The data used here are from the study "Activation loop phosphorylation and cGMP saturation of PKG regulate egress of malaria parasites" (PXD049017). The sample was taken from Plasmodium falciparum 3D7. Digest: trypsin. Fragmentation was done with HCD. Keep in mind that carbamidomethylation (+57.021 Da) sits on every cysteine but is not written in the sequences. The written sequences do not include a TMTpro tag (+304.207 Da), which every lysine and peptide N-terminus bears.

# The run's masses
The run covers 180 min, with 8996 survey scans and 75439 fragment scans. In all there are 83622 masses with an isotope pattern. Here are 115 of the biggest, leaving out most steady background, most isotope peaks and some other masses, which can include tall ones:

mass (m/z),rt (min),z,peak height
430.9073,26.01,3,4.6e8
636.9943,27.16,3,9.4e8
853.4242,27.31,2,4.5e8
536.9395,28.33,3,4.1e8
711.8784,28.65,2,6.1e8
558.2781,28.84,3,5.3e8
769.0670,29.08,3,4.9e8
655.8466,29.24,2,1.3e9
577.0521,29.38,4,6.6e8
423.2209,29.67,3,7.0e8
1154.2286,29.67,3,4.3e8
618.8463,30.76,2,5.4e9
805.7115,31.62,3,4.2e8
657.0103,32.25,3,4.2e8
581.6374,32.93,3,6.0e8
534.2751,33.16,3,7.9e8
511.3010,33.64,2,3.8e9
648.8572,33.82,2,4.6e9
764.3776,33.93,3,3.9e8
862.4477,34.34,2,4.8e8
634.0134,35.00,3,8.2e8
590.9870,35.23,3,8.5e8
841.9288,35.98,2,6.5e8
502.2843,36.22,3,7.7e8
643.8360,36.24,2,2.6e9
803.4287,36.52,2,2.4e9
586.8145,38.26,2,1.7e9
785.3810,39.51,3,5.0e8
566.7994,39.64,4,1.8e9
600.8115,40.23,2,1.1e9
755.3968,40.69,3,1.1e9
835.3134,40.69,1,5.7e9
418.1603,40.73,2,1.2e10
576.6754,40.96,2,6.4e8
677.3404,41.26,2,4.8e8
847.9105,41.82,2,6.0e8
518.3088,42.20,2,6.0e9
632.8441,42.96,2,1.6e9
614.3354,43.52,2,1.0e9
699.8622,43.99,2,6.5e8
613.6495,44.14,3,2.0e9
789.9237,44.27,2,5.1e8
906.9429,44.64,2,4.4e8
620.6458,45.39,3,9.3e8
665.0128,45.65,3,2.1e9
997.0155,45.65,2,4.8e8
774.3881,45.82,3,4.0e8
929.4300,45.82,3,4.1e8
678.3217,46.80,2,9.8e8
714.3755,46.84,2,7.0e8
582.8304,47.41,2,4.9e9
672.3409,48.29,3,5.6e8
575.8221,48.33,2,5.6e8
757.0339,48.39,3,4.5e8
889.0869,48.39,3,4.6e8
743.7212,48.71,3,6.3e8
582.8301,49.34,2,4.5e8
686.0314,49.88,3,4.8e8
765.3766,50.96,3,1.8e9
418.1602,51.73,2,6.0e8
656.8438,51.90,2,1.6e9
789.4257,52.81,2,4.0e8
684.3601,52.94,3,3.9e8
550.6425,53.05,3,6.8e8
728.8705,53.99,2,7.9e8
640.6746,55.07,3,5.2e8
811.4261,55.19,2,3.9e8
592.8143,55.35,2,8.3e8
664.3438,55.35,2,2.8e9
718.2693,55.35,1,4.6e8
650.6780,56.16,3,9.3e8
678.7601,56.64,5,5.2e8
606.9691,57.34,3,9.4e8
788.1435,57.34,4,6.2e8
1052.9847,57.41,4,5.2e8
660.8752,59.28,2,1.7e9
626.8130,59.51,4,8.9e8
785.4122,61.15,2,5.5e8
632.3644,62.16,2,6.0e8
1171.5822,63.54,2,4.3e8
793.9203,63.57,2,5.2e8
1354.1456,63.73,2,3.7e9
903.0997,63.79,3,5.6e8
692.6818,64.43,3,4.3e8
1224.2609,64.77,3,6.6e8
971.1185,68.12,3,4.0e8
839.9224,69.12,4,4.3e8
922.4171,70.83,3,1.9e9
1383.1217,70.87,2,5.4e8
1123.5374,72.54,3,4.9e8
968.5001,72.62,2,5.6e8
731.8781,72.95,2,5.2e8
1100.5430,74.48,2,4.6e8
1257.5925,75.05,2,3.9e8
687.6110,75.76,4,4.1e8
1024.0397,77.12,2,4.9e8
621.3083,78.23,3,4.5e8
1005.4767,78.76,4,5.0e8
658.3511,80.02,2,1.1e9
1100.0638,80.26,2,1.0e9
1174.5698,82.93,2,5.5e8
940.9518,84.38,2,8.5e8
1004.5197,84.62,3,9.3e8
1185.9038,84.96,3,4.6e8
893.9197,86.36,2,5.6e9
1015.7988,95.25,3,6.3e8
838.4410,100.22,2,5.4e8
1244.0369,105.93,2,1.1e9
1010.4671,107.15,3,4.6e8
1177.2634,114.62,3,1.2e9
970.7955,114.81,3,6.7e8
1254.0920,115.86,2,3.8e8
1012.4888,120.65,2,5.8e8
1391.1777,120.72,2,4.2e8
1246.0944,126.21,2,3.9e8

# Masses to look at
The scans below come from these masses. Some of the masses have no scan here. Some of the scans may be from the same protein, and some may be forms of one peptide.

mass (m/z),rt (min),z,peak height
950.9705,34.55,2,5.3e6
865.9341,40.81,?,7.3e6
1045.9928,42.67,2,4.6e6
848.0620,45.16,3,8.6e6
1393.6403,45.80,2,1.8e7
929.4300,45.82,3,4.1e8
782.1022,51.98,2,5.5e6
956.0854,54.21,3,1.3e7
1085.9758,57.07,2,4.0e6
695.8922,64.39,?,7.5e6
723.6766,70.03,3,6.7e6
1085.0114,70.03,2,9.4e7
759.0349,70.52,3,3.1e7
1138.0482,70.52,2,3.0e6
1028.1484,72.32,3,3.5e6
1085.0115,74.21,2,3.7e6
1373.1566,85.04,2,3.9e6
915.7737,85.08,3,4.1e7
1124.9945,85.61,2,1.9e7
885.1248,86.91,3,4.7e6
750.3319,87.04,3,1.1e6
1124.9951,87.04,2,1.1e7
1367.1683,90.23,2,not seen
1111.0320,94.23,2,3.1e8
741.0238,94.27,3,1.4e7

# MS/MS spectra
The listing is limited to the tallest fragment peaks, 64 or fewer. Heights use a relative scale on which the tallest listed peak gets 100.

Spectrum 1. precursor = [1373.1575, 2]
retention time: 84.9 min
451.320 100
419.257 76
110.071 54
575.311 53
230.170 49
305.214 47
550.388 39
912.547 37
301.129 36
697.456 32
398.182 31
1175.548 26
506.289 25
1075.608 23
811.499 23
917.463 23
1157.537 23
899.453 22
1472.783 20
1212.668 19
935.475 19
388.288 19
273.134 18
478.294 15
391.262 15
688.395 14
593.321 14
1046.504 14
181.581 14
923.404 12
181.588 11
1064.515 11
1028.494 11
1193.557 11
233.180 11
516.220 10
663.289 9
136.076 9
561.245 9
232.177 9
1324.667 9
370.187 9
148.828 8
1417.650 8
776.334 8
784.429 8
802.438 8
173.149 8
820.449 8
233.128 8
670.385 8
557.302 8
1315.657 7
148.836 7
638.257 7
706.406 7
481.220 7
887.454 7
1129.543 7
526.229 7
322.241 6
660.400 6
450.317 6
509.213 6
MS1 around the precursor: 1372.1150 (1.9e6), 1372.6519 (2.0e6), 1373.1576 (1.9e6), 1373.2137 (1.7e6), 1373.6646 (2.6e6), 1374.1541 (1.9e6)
Marked peaks: y1 (451.320), y2 (550.388), y3 (697.456), y4 (811.499), y5 (912.547), y6 (1075.608), y7 (1212.668), b1 (419.257), b2 (506.289), b3 (593.321), b4 (706.406), b5 (820.449), b6 (935.475), b7 (1064.515), b8 (1193.557), b3-H2O (575.311), b4-H2O (688.395), b5-H2O (802.438), b6-H2O (917.463), b7-H2O (1046.504), b8-H2O (1175.548), a1 (391.262), a2 (478.294), int HY-CO (273.134), int HY (301.129), int HYTN (516.220), int YTNF (526.229), immonium H (110.071), immonium Y (136.076), intact tag (305.214)
Possible identities:
- NSSINDEEPY(ph)HYTNFVK (favoured)
- NSS(ph)INDEEPYHYTNFVK (outside chance)
The fragments leave the site open.

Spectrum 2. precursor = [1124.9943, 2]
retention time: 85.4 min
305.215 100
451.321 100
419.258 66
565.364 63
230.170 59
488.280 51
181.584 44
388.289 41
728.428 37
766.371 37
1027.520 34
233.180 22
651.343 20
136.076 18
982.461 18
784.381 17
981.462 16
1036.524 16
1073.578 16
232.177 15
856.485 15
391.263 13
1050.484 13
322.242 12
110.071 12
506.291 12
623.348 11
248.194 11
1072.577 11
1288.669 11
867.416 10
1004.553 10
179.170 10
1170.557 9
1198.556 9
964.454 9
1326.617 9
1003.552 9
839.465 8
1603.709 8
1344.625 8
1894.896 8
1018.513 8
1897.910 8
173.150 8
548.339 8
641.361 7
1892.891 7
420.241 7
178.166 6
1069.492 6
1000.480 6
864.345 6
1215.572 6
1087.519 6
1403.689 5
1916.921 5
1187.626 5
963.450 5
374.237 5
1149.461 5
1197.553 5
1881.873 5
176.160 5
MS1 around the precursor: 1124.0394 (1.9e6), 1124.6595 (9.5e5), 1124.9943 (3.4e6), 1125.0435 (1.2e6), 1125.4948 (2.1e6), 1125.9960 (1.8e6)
Marked peaks: y1 (451.321), y2 (565.364), y3 (728.428), y4 (856.485), y5 (1003.552), y6 (1170.557), b1 (419.258), b4 (864.345), y2-NH3 (548.339), y4-NH3 (839.465), y6-H3PO4 (1072.577), b2-H3PO4 (488.280), b3-H3PO4 (651.343), b4-H3PO4 (766.371), b5-H3PO4 (867.416), b6-H3PO4 (981.462), a1 (391.263), immonium Y (136.076), intact tag (305.215), b6-H3PO4 M+1 (982.461), y5 M+1 (1004.553)
Possible identities:
- NS(ph)YDTNS(ph)FQYNK (favoured)
- NSYDT(ph)NS(ph)FQYNK (outside chance)
The fragments leave the site open.

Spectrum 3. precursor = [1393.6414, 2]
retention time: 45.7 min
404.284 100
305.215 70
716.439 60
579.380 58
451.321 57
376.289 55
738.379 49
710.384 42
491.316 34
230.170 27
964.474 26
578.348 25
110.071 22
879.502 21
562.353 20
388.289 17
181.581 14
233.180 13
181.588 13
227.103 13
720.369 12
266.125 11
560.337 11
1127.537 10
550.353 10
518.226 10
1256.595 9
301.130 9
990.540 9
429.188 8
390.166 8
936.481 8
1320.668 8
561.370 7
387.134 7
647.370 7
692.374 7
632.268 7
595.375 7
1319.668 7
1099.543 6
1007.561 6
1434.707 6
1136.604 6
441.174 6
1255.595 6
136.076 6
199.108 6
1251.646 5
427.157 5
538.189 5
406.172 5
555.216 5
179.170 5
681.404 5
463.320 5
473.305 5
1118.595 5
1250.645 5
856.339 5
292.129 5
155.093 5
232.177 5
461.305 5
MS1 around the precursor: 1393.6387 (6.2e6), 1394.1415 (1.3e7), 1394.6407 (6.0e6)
Marked peaks: y1 (451.321), y2 (579.380), y3 (716.439), y4 (879.502), y5 (1007.561), y6 (1136.604), y7 (1250.645), b1 (404.284), b2 (491.316), b3 (578.348), b4 (738.379), b6 (964.474), b7 (1127.537), b8 (1255.595), y2-H2O (561.370), y2-NH3 (562.353), y5-NH3 (990.540), y6-H2O (1118.595), y8-H3PO4 (1319.668), b2-H2O (473.305), b3-H2O (560.337), b4-H2O (720.369), a1 (376.289), a2 (463.320), a3 (550.353), a4 (710.384), a6 (936.481), a7 (1099.543), int PE-CO (199.108), int PE (227.103), int HQ (266.125), int YQ (292.129), int YH (301.130), int CPE (387.134), int PEY (390.166), int YQN (406.172), int QYH (429.188), int PEYQ (518.226), int PEYQN (632.268), immonium H (110.071), immonium Y (136.076), intact tag (305.215), y7 M+1 (1251.646), y8-H3PO4 M+1 (1320.668)
Possible identities:
- VSSCPEYQNS(ph)NEQYHQK (secure)

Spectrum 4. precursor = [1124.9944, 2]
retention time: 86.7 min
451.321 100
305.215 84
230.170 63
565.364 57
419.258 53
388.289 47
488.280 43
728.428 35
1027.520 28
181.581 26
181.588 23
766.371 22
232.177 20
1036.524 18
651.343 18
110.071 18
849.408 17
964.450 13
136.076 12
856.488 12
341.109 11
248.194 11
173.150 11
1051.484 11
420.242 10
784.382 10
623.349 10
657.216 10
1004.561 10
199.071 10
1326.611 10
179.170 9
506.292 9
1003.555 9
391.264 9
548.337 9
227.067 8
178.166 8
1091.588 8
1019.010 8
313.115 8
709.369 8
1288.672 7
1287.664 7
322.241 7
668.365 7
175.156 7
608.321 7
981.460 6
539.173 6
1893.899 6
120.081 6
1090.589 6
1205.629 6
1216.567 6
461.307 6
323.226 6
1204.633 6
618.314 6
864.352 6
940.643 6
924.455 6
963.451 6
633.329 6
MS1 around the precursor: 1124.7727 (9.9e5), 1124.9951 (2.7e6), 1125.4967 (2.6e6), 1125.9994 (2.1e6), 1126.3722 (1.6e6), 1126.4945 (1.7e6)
Marked peaks: y1 (451.321), y2 (565.364), y3 (728.428), y4 (856.488), y5 (1003.555), y6 (1090.589), y7 (1204.633), b1 (419.258), b4 (864.352), y2-NH3 (548.337), y8-H3PO4 (1287.664), b2-H3PO4 (488.280), b3-H3PO4 (651.343), b4-H3PO4 (766.371), a1 (391.264), immonium F (120.081), immonium Y (136.076), intact tag (305.215), y5 M+1 (1004.561), y6 M+1 (1091.588), y7 M+1 (1205.629), y8-H3PO4 M+1 (1288.672)
Possible identities:
- NS(ph)YDT(ph)NSFQYNK (probable)

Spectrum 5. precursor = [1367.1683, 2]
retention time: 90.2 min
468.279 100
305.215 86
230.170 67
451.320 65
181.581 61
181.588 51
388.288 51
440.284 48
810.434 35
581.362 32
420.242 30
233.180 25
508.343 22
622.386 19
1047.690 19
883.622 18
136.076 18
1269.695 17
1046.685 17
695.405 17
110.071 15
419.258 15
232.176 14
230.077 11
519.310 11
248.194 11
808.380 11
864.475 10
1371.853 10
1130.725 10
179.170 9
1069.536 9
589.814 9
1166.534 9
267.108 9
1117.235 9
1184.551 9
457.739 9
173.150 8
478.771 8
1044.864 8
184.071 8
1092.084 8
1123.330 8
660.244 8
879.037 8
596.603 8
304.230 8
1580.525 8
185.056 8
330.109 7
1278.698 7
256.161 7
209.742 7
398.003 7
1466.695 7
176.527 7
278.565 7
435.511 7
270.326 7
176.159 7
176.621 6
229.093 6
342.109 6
Marked peaks: y1 (451.320), y2 (883.622), y3 (1046.685), b1 (468.279), b2 (581.362), b3 (695.405), b4 (810.434), y6-H3PO4 (1371.853), b8-H3PO4 (1166.534), a1 (440.284), immonium Y (136.076), intact tag (305.215), y3 M+1 (1047.690)
Possible identities:
- YINDGS(ph)DDLET(ph)YKK (secure)

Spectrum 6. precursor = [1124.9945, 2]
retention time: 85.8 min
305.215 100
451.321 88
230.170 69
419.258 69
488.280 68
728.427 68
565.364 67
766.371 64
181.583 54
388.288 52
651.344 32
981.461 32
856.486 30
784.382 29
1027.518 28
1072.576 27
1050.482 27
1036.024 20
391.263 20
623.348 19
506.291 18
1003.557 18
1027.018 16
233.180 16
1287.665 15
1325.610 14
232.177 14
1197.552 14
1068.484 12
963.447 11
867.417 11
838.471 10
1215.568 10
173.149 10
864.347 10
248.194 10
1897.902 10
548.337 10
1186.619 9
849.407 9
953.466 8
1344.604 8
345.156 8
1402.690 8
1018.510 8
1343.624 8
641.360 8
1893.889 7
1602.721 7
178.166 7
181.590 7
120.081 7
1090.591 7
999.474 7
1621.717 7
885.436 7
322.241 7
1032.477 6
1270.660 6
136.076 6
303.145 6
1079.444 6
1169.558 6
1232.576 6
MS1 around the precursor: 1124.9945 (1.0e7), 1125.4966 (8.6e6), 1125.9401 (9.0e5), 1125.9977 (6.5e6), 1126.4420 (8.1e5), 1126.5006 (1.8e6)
The same precursor as scan 4. A modification may sit on another residue here, which would move the fragments between the two sites. Recurring here: scan 4's b1, b4, y1, y2, y3, y4 and y5.
Marked peaks: y1 (451.321), y2 (565.364), y3 (728.427), y4 (856.486), y5 (1003.557), b1 (419.258), b4 (864.347), b6 (1079.444), y2-NH3 (548.337), y4-H2O (838.471), y6-H3PO4 (1072.576), y7-H3PO4 (1186.619), y8-H3PO4 (1287.665), y9-H3PO4 (1402.690), b2-H3PO4 (488.280), b3-H3PO4 (651.344), b4-H3PO4 (766.371), b5-H3PO4 (867.417), b6-H3PO4 (981.461), a1 (391.263), immonium F (120.081), immonium Y (136.076), intact tag (305.215)
Possible identities:
- NS(ph)YDTNS(ph)FQYNK (secure)

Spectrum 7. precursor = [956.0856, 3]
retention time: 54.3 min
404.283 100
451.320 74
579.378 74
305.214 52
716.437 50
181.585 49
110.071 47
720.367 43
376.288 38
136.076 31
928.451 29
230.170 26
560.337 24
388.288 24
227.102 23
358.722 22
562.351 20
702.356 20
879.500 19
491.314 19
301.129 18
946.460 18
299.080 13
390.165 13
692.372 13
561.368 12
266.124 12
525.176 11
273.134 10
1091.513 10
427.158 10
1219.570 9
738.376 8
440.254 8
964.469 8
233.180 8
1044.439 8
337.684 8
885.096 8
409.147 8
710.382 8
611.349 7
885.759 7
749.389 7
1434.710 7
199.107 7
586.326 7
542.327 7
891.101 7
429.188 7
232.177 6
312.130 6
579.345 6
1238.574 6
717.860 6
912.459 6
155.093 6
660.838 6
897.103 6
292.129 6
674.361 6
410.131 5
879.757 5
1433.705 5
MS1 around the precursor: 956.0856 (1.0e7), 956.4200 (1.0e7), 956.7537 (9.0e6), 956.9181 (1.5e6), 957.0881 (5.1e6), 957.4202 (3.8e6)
Against scan 3, this peptide measures about 79.97 Da heavier. Shared peaks include that scan's b1, b2, y1, y2, y3 and y4. Moved by the same mass: that scan's b6 to 1044.439.
Marked peaks: y1 (451.320), y2 (579.378), y3 (716.437), y3²⁺ (358.722), y4 (879.500), y4²⁺ (440.254), b1 (404.283), b2 (491.314), b6 (1044.439), y2-H2O (561.368), y2-NH3 (562.351), y9-H3PO4 (1433.705), b3-H3PO4 (560.337), b4-H3PO4 (720.367), b6-H3PO4 (946.460), a1 (376.288), int PE-CO (199.107), int PE (227.102), int HQ (266.124), int YH-CO (273.134), int YQ (292.129), int YH (301.129), int PEY (390.165), int QYH (429.188), immonium H (110.071), immonium Y (136.076), intact tag (305.214), y9-H3PO4 M+1 (1434.710)
Possible identities:
- VSS(ph)CPEYQNS(ph)NEQYHQK (favoured)
- VSS(ph)CPEY(ph)QNSNEQYHQK (outside chance)
- VSSCPEY(ph)QNS(ph)NEQYHQK (outside chance)
The fragments leave the site open.

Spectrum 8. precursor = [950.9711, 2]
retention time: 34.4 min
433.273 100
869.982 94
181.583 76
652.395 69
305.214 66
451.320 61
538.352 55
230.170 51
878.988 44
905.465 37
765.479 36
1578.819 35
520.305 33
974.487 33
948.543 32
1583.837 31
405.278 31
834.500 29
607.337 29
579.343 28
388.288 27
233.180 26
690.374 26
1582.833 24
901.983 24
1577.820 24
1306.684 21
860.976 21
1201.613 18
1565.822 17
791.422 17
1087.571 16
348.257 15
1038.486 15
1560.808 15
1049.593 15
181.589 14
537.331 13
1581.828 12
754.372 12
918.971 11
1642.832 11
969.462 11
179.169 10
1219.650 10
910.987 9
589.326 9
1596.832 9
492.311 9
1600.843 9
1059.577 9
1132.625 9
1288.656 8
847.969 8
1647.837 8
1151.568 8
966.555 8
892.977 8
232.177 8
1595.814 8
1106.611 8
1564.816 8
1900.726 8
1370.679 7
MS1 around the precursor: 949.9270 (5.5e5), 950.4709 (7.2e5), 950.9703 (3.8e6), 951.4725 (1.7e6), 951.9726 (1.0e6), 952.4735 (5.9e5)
Marked peaks: y1 (451.320), y2 (538.352), y3 (652.395), y4 (765.479), b1 (433.273), b2 (520.305), b3 (607.337), b4 (754.372), b6 (969.462), y5-H3PO4 (834.500), y6-H3PO4 (948.543), y7-H3PO4 (1049.593), y10-H3PO4 (1370.679), b3-H2O (589.326), b4-CH4SO (690.374), b5-CH4SO (791.422), b6-CH4SO (905.465), b7-H3PO4 (1038.486), b8-H3PO4 (1151.568), a1 (405.278), a2 (492.311), a3 (579.343), prec-H3PO4²⁺ (901.983), prec-CH4SO²⁺ (918.971), intact tag (305.214)
Possible identities:
- QSSM(ox)TNS(ph)INSK (secure)

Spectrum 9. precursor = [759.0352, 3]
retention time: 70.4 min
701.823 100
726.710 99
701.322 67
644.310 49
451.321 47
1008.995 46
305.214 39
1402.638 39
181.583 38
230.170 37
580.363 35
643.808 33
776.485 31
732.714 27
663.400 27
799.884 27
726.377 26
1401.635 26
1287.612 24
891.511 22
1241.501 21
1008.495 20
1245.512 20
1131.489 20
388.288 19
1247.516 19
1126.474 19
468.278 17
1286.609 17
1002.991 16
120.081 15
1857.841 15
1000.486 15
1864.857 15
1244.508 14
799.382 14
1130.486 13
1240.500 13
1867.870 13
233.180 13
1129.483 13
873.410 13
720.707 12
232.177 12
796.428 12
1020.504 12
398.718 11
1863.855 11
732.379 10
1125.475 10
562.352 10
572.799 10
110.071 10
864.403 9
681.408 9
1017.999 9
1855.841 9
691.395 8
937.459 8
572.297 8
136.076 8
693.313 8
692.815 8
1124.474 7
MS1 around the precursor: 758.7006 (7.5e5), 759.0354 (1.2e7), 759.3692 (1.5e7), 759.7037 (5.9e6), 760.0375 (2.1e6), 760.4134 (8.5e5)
Marked peaks: y1 (451.321), y2 (580.363), b1 (468.278), b3 (681.408), b4 (796.428), b4²⁺ (398.718), b8 (1286.609), b8²⁺ (643.808), b9 (1401.635), b9²⁺ (701.322), y2-H2O (562.352), y4-H3PO4 (776.485), y5-H3PO4 (891.511), b9-NH3²⁺ (692.815), b11-H3PO4²⁺ (799.382), prec-H3PO4³⁺ (726.377), immonium F (120.081), immonium Y (136.076), intact tag (305.214), b8²⁺ M+1 (644.310), b9-NH3²⁺ M+1 (693.313), b9²⁺ M+1 (701.823), b11-H3PO4²⁺ M+1 (799.884), b8 M+1 (1287.612), b9 M+1 (1402.638)
Possible identities:
- YGRDNNFDDIT(ph)EK (secure)

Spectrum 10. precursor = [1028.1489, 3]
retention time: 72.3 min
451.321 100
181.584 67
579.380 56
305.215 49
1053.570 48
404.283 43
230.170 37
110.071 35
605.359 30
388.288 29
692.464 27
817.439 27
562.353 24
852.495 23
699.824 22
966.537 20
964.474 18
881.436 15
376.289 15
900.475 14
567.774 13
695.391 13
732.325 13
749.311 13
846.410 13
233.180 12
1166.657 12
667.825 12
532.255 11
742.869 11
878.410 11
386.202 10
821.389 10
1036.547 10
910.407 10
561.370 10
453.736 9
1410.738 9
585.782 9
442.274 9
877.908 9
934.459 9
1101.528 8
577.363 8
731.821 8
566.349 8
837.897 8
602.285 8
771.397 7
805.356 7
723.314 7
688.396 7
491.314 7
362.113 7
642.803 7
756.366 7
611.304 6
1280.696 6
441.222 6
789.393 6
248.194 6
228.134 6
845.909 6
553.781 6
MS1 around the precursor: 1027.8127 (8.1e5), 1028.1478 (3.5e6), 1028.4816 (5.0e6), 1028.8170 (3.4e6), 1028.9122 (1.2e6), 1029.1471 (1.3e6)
Marked peaks: y1 (451.321), y2 (579.380), y3 (692.464), y4 (852.495), y5 (966.537), y6 (1053.570), y7 (1166.657), y8 (1280.696), b1 (404.283), b2 (491.314), b3 (605.359), b5 (881.436), y2-H2O (561.370), y2-NH3 (562.353), y6-NH3 (1036.547), b4-CH4SO (688.396), b5-CH4SO (817.439), b6-CH4SO (964.474), b7-CH4SO (1101.528), b10-H3PO4²⁺ (731.821), a1 (376.289), a3 (577.363), int NI (228.134), int SNC (362.113), immonium H (110.071), intact tag (305.215), b10-H3PO4²⁺ M+1 (732.325)
Possible identities:
- VSNM(ox)EM(ox)HS(ph)NNIENISNCIQK (secure)

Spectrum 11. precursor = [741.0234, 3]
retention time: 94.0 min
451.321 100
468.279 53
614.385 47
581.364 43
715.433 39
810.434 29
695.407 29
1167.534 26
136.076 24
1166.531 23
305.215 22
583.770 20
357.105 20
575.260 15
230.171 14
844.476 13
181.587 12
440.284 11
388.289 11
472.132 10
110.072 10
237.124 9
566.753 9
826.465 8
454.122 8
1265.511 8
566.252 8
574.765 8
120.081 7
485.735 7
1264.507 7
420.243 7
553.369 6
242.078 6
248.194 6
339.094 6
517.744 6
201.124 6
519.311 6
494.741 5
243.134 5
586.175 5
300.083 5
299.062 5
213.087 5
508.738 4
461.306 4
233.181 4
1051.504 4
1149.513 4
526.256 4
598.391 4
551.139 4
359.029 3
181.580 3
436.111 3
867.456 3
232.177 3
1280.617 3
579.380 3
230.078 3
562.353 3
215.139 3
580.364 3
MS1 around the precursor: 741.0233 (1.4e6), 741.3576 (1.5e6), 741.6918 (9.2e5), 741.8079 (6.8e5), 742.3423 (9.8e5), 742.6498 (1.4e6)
Against scan 5, the neutral mass is about 512.27 Da lighter. Shared peaks include scan 5's b1, b2, b3, b4 and y1.
Marked peaks: y1 (451.321), y2 (614.385), y3 (715.433), y4 (844.476), b1 (468.279), b2 (581.364), b3 (695.407), b4 (810.434), b5 (867.456), b8 (1264.507), y4-H2O (826.465), b7-H3PO4 (1051.504), b8-H3PO4 (1166.531), a1 (440.284), a2 (553.369), int LE-CO (215.139), int ND (230.078), int LE (243.134), immonium Y (136.076), intact tag (305.215), b8-H3PO4 M+1 (1167.534), b8 M+1 (1265.511)
Possible identities:
- YINDGS(ph)DDLETYK (secure)

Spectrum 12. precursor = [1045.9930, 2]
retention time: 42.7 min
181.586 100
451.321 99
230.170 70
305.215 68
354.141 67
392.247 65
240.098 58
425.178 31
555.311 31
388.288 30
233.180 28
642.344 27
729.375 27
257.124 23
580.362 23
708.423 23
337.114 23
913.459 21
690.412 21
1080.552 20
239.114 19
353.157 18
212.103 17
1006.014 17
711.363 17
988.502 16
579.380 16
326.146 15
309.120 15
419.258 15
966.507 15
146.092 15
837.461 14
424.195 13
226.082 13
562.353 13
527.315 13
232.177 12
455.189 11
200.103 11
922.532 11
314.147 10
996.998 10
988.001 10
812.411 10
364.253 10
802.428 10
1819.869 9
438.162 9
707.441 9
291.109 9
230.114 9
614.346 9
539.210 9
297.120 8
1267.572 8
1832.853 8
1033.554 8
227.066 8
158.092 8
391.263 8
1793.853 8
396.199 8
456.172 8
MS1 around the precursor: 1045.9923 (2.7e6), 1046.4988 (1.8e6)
Marked peaks: y1 (451.321), y2 (580.362), y3 (708.423), y4 (837.461), y5 (966.507), y6 (1080.552), b1 (392.247), b2 (555.311), b3 (642.344), b4 (729.375), y2-H2O (562.353), y3-H2O (690.412), b4-H2O (711.363), b5-H2O (812.411), b6-H3PO4 (913.459), a1 (364.253), a2 (527.315), a3 (614.346), prec-H3PO4²⁺ (996.998), intact tag (305.215)
Possible identities:
- SYSSTT(ph)NEEQEK (uncertain)
- SYSST(ph)TNEEQEK (uncertain)
The fragments leave the site open.

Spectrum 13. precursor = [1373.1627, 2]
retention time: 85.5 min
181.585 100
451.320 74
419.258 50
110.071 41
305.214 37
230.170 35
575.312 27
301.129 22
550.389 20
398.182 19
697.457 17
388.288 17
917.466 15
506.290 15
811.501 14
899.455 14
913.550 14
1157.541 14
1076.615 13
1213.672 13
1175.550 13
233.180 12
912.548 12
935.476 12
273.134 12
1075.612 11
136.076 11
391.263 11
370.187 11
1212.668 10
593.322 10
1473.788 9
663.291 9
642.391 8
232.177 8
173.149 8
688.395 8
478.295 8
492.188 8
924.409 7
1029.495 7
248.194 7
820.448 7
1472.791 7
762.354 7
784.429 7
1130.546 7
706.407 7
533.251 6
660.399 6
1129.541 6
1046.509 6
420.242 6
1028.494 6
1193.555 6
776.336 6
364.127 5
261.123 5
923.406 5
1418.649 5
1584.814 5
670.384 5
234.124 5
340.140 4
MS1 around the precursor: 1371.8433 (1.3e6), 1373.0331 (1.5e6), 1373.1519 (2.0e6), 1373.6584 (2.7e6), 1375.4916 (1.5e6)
Marked peaks: y1 (451.320), y2 (550.389), y3 (697.457), y4 (811.501), y5 (912.548), y6 (1075.612), y7 (1212.668), b1 (419.258), b2 (506.290), b3 (593.322), b4 (706.407), b5 (820.448), b6 (935.476), b8 (1193.555), b3-H2O (575.312), b4-H2O (688.395), b6-H2O (917.466), b7-H2O (1046.509), b8-H2O (1175.550), a1 (391.263), a2 (478.295), int HY-CO (273.134), int HY (301.129), immonium H (110.071), immonium Y (136.076), intact tag (305.214), y6 M+1 (1076.615), y7 M+1 (1213.672)
Possible identities:
- NSSINDEEPY(ph)HYTNFVK (uncertain)
- NSS(ph)INDEEPYHYTNFVK (uncertain)
The fragments leave the site open.

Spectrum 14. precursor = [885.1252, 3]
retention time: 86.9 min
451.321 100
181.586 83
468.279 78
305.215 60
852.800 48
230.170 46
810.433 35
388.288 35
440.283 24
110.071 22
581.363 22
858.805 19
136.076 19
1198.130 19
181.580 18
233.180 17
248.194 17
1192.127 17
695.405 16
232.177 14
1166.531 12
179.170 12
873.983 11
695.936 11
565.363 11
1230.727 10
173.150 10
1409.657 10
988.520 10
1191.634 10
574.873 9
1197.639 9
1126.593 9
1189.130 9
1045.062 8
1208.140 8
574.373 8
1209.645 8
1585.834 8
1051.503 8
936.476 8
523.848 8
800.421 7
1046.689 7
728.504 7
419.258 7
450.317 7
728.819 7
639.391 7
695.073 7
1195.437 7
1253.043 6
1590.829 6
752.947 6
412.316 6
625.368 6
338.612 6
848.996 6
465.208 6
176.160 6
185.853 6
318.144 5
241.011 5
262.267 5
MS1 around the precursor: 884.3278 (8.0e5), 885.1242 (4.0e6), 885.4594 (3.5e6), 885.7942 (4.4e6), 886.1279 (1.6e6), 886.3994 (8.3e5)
Compared with scan 5, the neutral mass is about 79.97 Da lighter. Shared peaks include scan 5's b1, b2, b3, b4, y1 and y3.
Marked peaks: y1 (451.321), y3 (1046.689), y3²⁺ (523.848), y4²⁺ (574.373), y7²⁺ (752.947), b1 (468.279), b2 (581.363), b3 (695.405), b4 (810.433), y4-H2O²⁺ (565.363), b6-H3PO4 (936.476), b7-H3PO4 (1051.503), b8-H3PO4 (1166.531), a1 (440.283), immonium Y (136.076), intact tag (305.215), y4²⁺ M+1 (574.873)
Possible identities:
- YINDGS(ph)DDLETYKK (secure)

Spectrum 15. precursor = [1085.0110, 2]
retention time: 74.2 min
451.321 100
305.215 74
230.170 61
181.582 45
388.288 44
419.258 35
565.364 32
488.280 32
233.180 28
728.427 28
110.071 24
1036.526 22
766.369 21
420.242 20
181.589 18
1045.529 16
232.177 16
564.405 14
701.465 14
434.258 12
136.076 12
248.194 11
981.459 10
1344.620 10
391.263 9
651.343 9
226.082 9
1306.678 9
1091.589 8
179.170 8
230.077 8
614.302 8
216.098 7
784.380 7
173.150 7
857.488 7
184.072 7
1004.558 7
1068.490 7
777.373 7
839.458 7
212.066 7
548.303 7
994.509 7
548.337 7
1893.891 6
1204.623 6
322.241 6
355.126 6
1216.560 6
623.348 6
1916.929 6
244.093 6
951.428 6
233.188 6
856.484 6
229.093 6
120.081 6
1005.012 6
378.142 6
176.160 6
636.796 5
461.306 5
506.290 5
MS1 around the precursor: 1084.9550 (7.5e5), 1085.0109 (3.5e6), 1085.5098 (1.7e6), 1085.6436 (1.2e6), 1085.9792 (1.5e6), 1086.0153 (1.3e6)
Against scan 4, the neutral mass is about 79.97 Da lighter. Recurring here: that scan's b1, y1, y2, y3, y4 and y7. Shifted by that mass: scan 4's b4 to 784.380.
Marked peaks: y1 (451.321), y2 (565.364), y3 (728.427), y4 (856.484), y7 (1204.623), b1 (419.258), b2 (506.290), b4 (784.380), y2-NH3 (548.337), y4-NH3 (839.458), b2-H2O (488.280), b3-H2O (651.343), b4-H2O (766.369), b6-H3PO4 (981.459), b7-H3PO4 (1068.490), a1 (391.263), immonium F (120.081), immonium Y (136.076), intact tag (305.215)
Possible identities:
- NSYDT(ph)NSFQYNK (favoured)
- NS(ph)YDTNSFQYNK (outside chance)
The fragments leave the site open.

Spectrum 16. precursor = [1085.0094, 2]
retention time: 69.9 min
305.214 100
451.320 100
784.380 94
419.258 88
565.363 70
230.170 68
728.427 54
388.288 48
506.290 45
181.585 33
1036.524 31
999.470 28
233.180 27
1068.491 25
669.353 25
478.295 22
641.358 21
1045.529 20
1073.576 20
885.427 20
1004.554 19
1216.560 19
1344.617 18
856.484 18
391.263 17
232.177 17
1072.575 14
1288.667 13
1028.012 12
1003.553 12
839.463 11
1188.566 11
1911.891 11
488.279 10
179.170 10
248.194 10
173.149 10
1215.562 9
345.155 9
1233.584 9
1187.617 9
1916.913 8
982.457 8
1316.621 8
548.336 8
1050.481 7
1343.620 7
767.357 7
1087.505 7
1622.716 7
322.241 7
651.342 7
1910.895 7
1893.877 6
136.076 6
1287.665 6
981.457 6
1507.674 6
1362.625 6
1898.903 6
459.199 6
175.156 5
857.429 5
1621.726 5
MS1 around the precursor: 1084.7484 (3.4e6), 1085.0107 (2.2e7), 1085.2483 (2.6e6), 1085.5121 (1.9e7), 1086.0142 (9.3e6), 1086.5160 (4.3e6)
Compared with scan 4, the neutral mass is about 79.97 Da lighter. Shared peaks include scan 4's b1, y1, y2, y3, y4 and y5. Shifted by that mass: scan 4's b4 to 784.380.
Marked peaks: y1 (451.320), y2 (565.363), y3 (728.427), y4 (856.484), y5 (1003.553), b1 (419.258), b2 (506.290), b3 (669.353), b4 (784.380), b5 (885.427), b6 (999.470), y2-NH3 (548.336), y4-NH3 (839.463), y6-H3PO4 (1072.575), y8-H3PO4 (1287.665), b2-H2O (488.279), b3-H2O (651.342), b4-NH3 (767.357), b6-H2O (981.457), b7-H3PO4 (1068.491), b8-H3PO4 (1215.562), b9-H3PO4 (1343.620), a1 (391.263), a2 (478.295), a3 (641.358), a5 (857.429), immonium Y (136.076), intact tag (305.214)
Possible identities:
- NSYDTNS(ph)FQYNK (secure)

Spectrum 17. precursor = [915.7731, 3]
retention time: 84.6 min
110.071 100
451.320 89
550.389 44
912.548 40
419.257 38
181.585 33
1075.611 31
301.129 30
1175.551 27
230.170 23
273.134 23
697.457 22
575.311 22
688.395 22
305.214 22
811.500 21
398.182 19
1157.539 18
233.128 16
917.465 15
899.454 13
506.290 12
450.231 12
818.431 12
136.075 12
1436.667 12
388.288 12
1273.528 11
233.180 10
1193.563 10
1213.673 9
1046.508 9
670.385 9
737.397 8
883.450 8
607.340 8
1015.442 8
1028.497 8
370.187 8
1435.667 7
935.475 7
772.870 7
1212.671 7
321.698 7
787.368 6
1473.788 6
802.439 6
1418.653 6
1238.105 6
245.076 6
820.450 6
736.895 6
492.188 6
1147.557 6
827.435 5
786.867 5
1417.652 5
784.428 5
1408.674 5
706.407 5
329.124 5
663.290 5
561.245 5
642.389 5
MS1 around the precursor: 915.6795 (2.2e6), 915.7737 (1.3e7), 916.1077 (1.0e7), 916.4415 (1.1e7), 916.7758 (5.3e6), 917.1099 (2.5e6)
Marked peaks: y1 (451.320), y2 (550.389), y3 (697.457), y4 (811.500), y5 (912.548), y6 (1075.611), y7 (1212.671), y9²⁺ (736.895), b1 (419.257), b2 (506.290), b6 (1015.442), b8 (1273.528), y14-NH3²⁺ (1028.497), b3-H3PO4 (575.311), b4-H3PO4 (688.395), b5-H3PO4 (802.439), b6-H3PO4 (917.465), b7-H3PO4 (1046.508), b8-H3PO4 (1175.551), b10-H3PO4 (1435.667), b11-H3PO4²⁺ (786.867), int DE (245.076), int YH-CO (273.134), int YH (301.129), int PYH (398.182), int PYHY (561.245), immonium H (110.071), immonium Y (136.075), intact tag (305.214), y9²⁺ M+1 (737.397), b11-H3PO4²⁺ M+1 (787.368), y7 M+1 (1213.673), b10-H3PO4 M+1 (1436.667)
Possible identities:
- NSS(ph)INDEEPYHYTNFVK (secure)

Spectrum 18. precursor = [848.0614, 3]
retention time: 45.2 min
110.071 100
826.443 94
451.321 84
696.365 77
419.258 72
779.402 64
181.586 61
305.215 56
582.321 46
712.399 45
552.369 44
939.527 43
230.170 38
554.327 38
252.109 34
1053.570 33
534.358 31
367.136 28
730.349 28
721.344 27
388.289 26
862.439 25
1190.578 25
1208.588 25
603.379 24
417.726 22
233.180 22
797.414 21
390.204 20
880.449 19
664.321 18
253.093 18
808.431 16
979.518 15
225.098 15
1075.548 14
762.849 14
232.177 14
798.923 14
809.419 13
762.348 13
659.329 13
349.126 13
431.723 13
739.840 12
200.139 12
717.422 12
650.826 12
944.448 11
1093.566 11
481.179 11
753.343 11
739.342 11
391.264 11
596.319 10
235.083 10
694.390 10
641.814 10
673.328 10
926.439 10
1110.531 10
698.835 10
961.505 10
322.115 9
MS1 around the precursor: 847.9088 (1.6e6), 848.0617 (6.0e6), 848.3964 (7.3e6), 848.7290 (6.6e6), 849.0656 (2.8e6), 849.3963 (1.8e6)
Marked peaks: y1 (451.321), y2 (552.369), y3 (712.399), y4 (826.443), y5 (939.527), y6 (1053.570), b1 (419.258), b2 (582.321), b3 (696.365), y2-H2O (534.358), y3-H2O (694.390), y4-H2O (808.431), y4-NH3 (809.419), b4-H3PO4 (779.402), b5-H3PO4 (926.439), b10-H3PO4²⁺ (753.343), a1 (391.264), a2 (554.327), int DH-CO (225.098), int HN (252.109), int DH (253.093), int NDH (367.136), int NDHN (481.179), immonium H (110.071), intact tag (305.215)
Possible identities:
- NYNT(ph)M(ox)VNDHNINCTK (secure)

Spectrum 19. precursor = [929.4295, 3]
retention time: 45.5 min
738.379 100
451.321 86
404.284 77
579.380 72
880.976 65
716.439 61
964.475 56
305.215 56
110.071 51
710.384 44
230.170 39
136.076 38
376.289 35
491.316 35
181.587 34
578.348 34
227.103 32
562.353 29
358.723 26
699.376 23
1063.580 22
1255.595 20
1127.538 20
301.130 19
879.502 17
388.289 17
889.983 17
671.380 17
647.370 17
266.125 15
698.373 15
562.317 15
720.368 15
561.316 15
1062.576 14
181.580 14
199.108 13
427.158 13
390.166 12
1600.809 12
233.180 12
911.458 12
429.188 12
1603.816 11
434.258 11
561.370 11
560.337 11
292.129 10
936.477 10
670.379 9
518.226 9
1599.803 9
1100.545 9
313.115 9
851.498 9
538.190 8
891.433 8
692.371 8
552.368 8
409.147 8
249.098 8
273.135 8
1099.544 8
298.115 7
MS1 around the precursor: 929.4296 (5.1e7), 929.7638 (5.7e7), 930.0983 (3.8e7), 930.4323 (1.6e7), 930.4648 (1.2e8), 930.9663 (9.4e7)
Same neutral mass as scan 3, in a different charge state and at about the same time. Shared peaks include scan 3's b4, b6, b7, b8, y1, y2, y3 and y4.
Marked peaks: y1 (451.321), y2 (579.380), y3 (716.439), y3²⁺ (358.723), y4 (879.502), b1 (404.284), b2 (491.316), b3 (578.348), b4 (738.379), b6 (964.475), b7 (1127.538), b8 (1255.595), y2-H2O (561.370), y2-NH3 (562.353), b3-H2O (560.337), b4-H2O (720.368), a1 (376.289), a4 (710.384), a6 (936.477), a7 (1099.544), int PE-CO (199.108), int PE (227.103), int HQ (266.125), int YH-CO (273.135), int YQ (292.129), int YH (301.130), int PEY (390.166), int QYH (429.188), int PEYQ (518.226), immonium H (110.071), immonium Y (136.076), intact tag (305.215), a7 M+1 (1100.545)
Possible identities:
- VSSCPEYQNS(ph)NEQYHQK (secure)

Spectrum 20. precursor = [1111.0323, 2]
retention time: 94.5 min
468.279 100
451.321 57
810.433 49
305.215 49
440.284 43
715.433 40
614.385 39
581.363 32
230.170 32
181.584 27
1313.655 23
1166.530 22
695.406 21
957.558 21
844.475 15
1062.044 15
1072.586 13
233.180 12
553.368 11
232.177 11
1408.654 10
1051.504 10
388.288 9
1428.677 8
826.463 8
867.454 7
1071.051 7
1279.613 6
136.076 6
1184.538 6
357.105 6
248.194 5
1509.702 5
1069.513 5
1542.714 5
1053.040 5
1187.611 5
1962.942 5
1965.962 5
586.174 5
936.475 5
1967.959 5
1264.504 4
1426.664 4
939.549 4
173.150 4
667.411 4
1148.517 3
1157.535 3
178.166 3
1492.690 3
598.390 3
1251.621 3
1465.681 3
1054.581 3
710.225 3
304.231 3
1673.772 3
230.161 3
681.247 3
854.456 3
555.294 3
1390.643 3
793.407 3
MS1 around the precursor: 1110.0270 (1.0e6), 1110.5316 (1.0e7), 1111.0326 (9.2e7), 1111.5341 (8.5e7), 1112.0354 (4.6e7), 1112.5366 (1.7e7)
The same neutral mass as scan 11, in a different charge state and at about the same time. Shared peaks include scan 11's b3, b4, b5, b8, y1, y2, y3 and y4.
Marked peaks: y1 (451.321), y2 (614.385), y3 (715.433), y4 (844.475), y5 (957.558), y6 (1072.586), y7 (1187.611), b1 (468.279), b2 (581.363), b3 (695.406), b4 (810.433), b5 (867.454), b8 (1264.504), y4-H2O (826.463), y5-H2O (939.549), y6-H2O (1054.581), y9-H3PO4 (1313.655), y10-H3PO4 (1428.677), y11-H3PO4 (1542.714), b4-NH3 (793.407), b6-H3PO4 (936.475), b7-H3PO4 (1051.504), b8-H3PO4 (1166.530), b9-H3PO4 (1279.613), b10-H3PO4 (1408.654), b11-H3PO4 (1509.702), a1 (440.284), a2 (553.368), a3 (667.411), prec-H3PO4²⁺ (1062.044), immonium Y (136.076), intact tag (305.215)
Possible identities:
- YINDGS(ph)DDLETYK (secure)

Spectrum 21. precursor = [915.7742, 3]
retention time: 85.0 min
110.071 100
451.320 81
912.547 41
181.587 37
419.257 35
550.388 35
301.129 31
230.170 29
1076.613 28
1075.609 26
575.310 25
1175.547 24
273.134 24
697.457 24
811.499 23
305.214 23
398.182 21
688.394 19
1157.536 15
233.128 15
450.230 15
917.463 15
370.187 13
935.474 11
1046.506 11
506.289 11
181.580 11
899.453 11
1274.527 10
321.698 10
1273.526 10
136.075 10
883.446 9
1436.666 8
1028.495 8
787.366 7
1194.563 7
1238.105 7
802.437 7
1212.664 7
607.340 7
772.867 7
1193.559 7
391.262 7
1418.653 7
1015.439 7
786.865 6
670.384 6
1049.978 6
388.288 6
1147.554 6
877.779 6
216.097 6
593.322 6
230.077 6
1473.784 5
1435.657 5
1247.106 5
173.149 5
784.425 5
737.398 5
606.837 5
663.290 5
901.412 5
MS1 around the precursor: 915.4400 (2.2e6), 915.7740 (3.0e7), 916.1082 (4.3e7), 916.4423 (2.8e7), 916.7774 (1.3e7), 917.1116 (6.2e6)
The same precursor as scan 17 and at about the same time. Recurring here: that scan's b8, y1, y2, y3, y4, y5, y6 and y7.
Marked peaks: y1 (451.320), y2 (550.388), y3 (697.457), y4 (811.499), y5 (912.547), y6 (1075.609), y7 (1212.664), y7²⁺ (606.837), b1 (419.257), b2 (506.289), b6 (1015.439), b8 (1273.526), y14-NH3²⁺ (1028.495), b3-H3PO4 (575.310), b4-H3PO4 (688.394), b5-H3PO4 (802.437), b6-H3PO4 (917.463), b7-H3PO4 (1046.506), b8-H3PO4 (1175.547), b10-H3PO4 (1435.657), b11-H3PO4²⁺ (786.865), a1 (391.262), int TN (216.097), int ND (230.077), int YH-CO (273.134), int YH (301.129), int PYH (398.182), immonium H (110.071), immonium Y (136.075), intact tag (305.214), y7²⁺ M+1 (607.340), b11-H3PO4²⁺ M+1 (787.366), y6 M+1 (1076.613), b8 M+1 (1274.527), b10-H3PO4 M+1 (1436.666)
Possible identities:
- NSS(ph)INDEEPYHYTNFVK (secure)

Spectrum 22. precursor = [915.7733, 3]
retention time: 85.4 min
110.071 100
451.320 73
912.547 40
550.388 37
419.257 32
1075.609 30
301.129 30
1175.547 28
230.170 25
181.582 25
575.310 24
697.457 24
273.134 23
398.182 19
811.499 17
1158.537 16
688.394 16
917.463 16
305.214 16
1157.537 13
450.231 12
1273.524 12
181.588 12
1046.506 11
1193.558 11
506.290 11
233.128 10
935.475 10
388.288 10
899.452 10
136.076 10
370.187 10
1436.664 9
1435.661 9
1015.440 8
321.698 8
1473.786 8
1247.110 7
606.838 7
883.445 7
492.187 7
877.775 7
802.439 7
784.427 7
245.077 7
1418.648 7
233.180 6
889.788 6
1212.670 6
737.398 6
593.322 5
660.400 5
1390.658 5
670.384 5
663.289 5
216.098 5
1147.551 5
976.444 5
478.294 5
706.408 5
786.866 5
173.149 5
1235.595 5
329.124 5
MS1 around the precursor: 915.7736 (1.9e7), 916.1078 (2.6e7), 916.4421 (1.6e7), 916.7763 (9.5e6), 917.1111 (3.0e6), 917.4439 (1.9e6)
The same precursor as scan 17. Shared peaks include that scan's b8, y1, y2, y3, y4, y5, y6 and y7.
Marked peaks: y1 (451.320), y2 (550.388), y3 (697.457), y4 (811.499), y5 (912.547), y6 (1075.609), y7 (1212.670), y7²⁺ (606.838), b1 (419.257), b2 (506.290), b6 (1015.440), b8 (1273.524), b3-H3PO4 (575.310), b4-H3PO4 (688.394), b5-H3PO4 (802.439), b6-H3PO4 (917.463), b7-H3PO4 (1046.506), b8-H3PO4 (1175.547), b10-H3PO4 (1435.661), b11-H3PO4²⁺ (786.866), a2 (478.294), int TN (216.098), int DE (245.077), int YH-CO (273.134), int YH (301.129), int PYH (398.182), immonium H (110.071), immonium Y (136.076), intact tag (305.214), b10-H3PO4 M+1 (1436.664)
Possible identities:
- NSS(ph)INDEEPYHYTNFVK (probable)

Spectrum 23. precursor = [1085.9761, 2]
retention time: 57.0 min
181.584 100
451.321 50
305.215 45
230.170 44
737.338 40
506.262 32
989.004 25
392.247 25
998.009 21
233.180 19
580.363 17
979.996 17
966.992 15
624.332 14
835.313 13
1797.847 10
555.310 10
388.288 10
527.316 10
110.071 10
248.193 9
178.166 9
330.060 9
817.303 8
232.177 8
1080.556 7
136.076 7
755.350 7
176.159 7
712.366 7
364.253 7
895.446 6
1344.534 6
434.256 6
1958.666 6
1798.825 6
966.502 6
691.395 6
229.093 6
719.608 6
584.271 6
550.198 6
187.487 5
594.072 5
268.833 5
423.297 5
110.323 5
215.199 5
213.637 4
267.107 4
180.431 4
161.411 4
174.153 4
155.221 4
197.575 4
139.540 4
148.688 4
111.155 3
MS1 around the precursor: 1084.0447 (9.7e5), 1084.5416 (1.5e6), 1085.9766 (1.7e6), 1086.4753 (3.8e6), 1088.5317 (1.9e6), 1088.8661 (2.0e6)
Marked peaks: y1 (451.321), y2 (580.363), y5 (966.502), y6 (1080.556), b1 (392.247), b2 (555.310), y3-NH3 (691.395), b3-H3PO4 (624.332), a1 (364.253), a2 (527.316), immonium Y (136.076), intact tag (305.215)
Possible identities:
- SYS(ph)S(ph)TTNEEQEK (uncertain)
- SYS(ph)ST(ph)TNEEQEK (outside chance)
- SYS(ph)STT(ph)NEEQEK (outside chance)
- SYSS(ph)T(ph)TNEEQEK (outside chance)
The fragments leave the site open.

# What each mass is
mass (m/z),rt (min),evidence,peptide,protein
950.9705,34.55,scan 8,QSSM(ox)TNS(ph)INSK,Uncharacterized protein (Q8IB63)
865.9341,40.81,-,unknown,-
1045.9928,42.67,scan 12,SYSSTT(ph)NEEQEK (site uncertain),Uncharacterized protein (Q8IB63)
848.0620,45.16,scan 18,NYNT(ph)M(ox)VNDHNINCTK,Uncharacterized protein (Q8IB63)
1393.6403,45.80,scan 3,VSSCPEYQNS(ph)NEQYHQK,Uncharacterized protein (Q8IB63)
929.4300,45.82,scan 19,VSSCPEYQNS(ph)NEQYHQK,Uncharacterized protein (Q8IB63)
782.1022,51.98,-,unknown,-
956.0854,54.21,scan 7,VSS(ph)CPEYQNS(ph)NEQYHQK (site uncertain),Uncharacterized protein (Q8IB63)
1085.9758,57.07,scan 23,SYS(ph)S(ph)TTNEEQEK (site uncertain),Uncharacterized protein (Q8IB63)
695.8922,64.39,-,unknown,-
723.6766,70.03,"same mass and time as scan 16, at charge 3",NSYDTNS(ph)FQYNK,Uncharacterized protein (Q8IB63)
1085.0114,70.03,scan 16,NSYDTNS(ph)FQYNK,Uncharacterized protein (Q8IB63)
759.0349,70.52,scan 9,YGRDNNFDDIT(ph)EK,Uncharacterized protein (Q8IB63)
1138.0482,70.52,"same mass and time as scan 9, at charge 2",YGRDNNFDDIT(ph)EK,Uncharacterized protein (Q8IB63)
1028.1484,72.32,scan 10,VSNM(ox)EM(ox)HS(ph)NNIENISNCIQK,Uncharacterized protein (Q8IB63)
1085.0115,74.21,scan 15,NSYDT(ph)NSFQYNK (site uncertain),Uncharacterized protein (Q8IB63)
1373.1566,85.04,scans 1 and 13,NSSINDEEPY(ph)HYTNFVK (site uncertain),Uncharacterized protein (Q8IB63)
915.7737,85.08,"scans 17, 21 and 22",NSS(ph)INDEEPYHYTNFVK,Uncharacterized protein (Q8IB63)
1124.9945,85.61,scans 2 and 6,NS(ph)YDTNS(ph)FQYNK,Uncharacterized protein (Q8IB63)
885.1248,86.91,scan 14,YINDGS(ph)DDLETYKK,Uncharacterized protein (Q8IB63)
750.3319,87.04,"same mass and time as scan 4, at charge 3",NS(ph)YDT(ph)NSFQYNK,Uncharacterized protein (Q8IB63)
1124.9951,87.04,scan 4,NS(ph)YDT(ph)NSFQYNK,Uncharacterized protein (Q8IB63)
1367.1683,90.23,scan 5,YINDGS(ph)DDLET(ph)YKK,Uncharacterized protein (Q8IB63)
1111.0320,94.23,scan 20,YINDGS(ph)DDLETYK,Uncharacterized protein (Q8IB63)
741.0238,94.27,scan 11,YINDGS(ph)DDLETYK,Uncharacterized protein (Q8IB63)

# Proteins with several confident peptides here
- Scans 1, 2, 3, 4, 5, 6, 7, 8, 9, 10, 11, 12, 13, 14, 15, 16, 17, 18, 19, 20, 21, 22 and 23: 10 peptides of Uncharacterized protein (PF3D7_0822900, Q8IB63). These scans cover residues 490-509, 533-576, 613-636, 667-681 and 968-995 of its 1176 residues.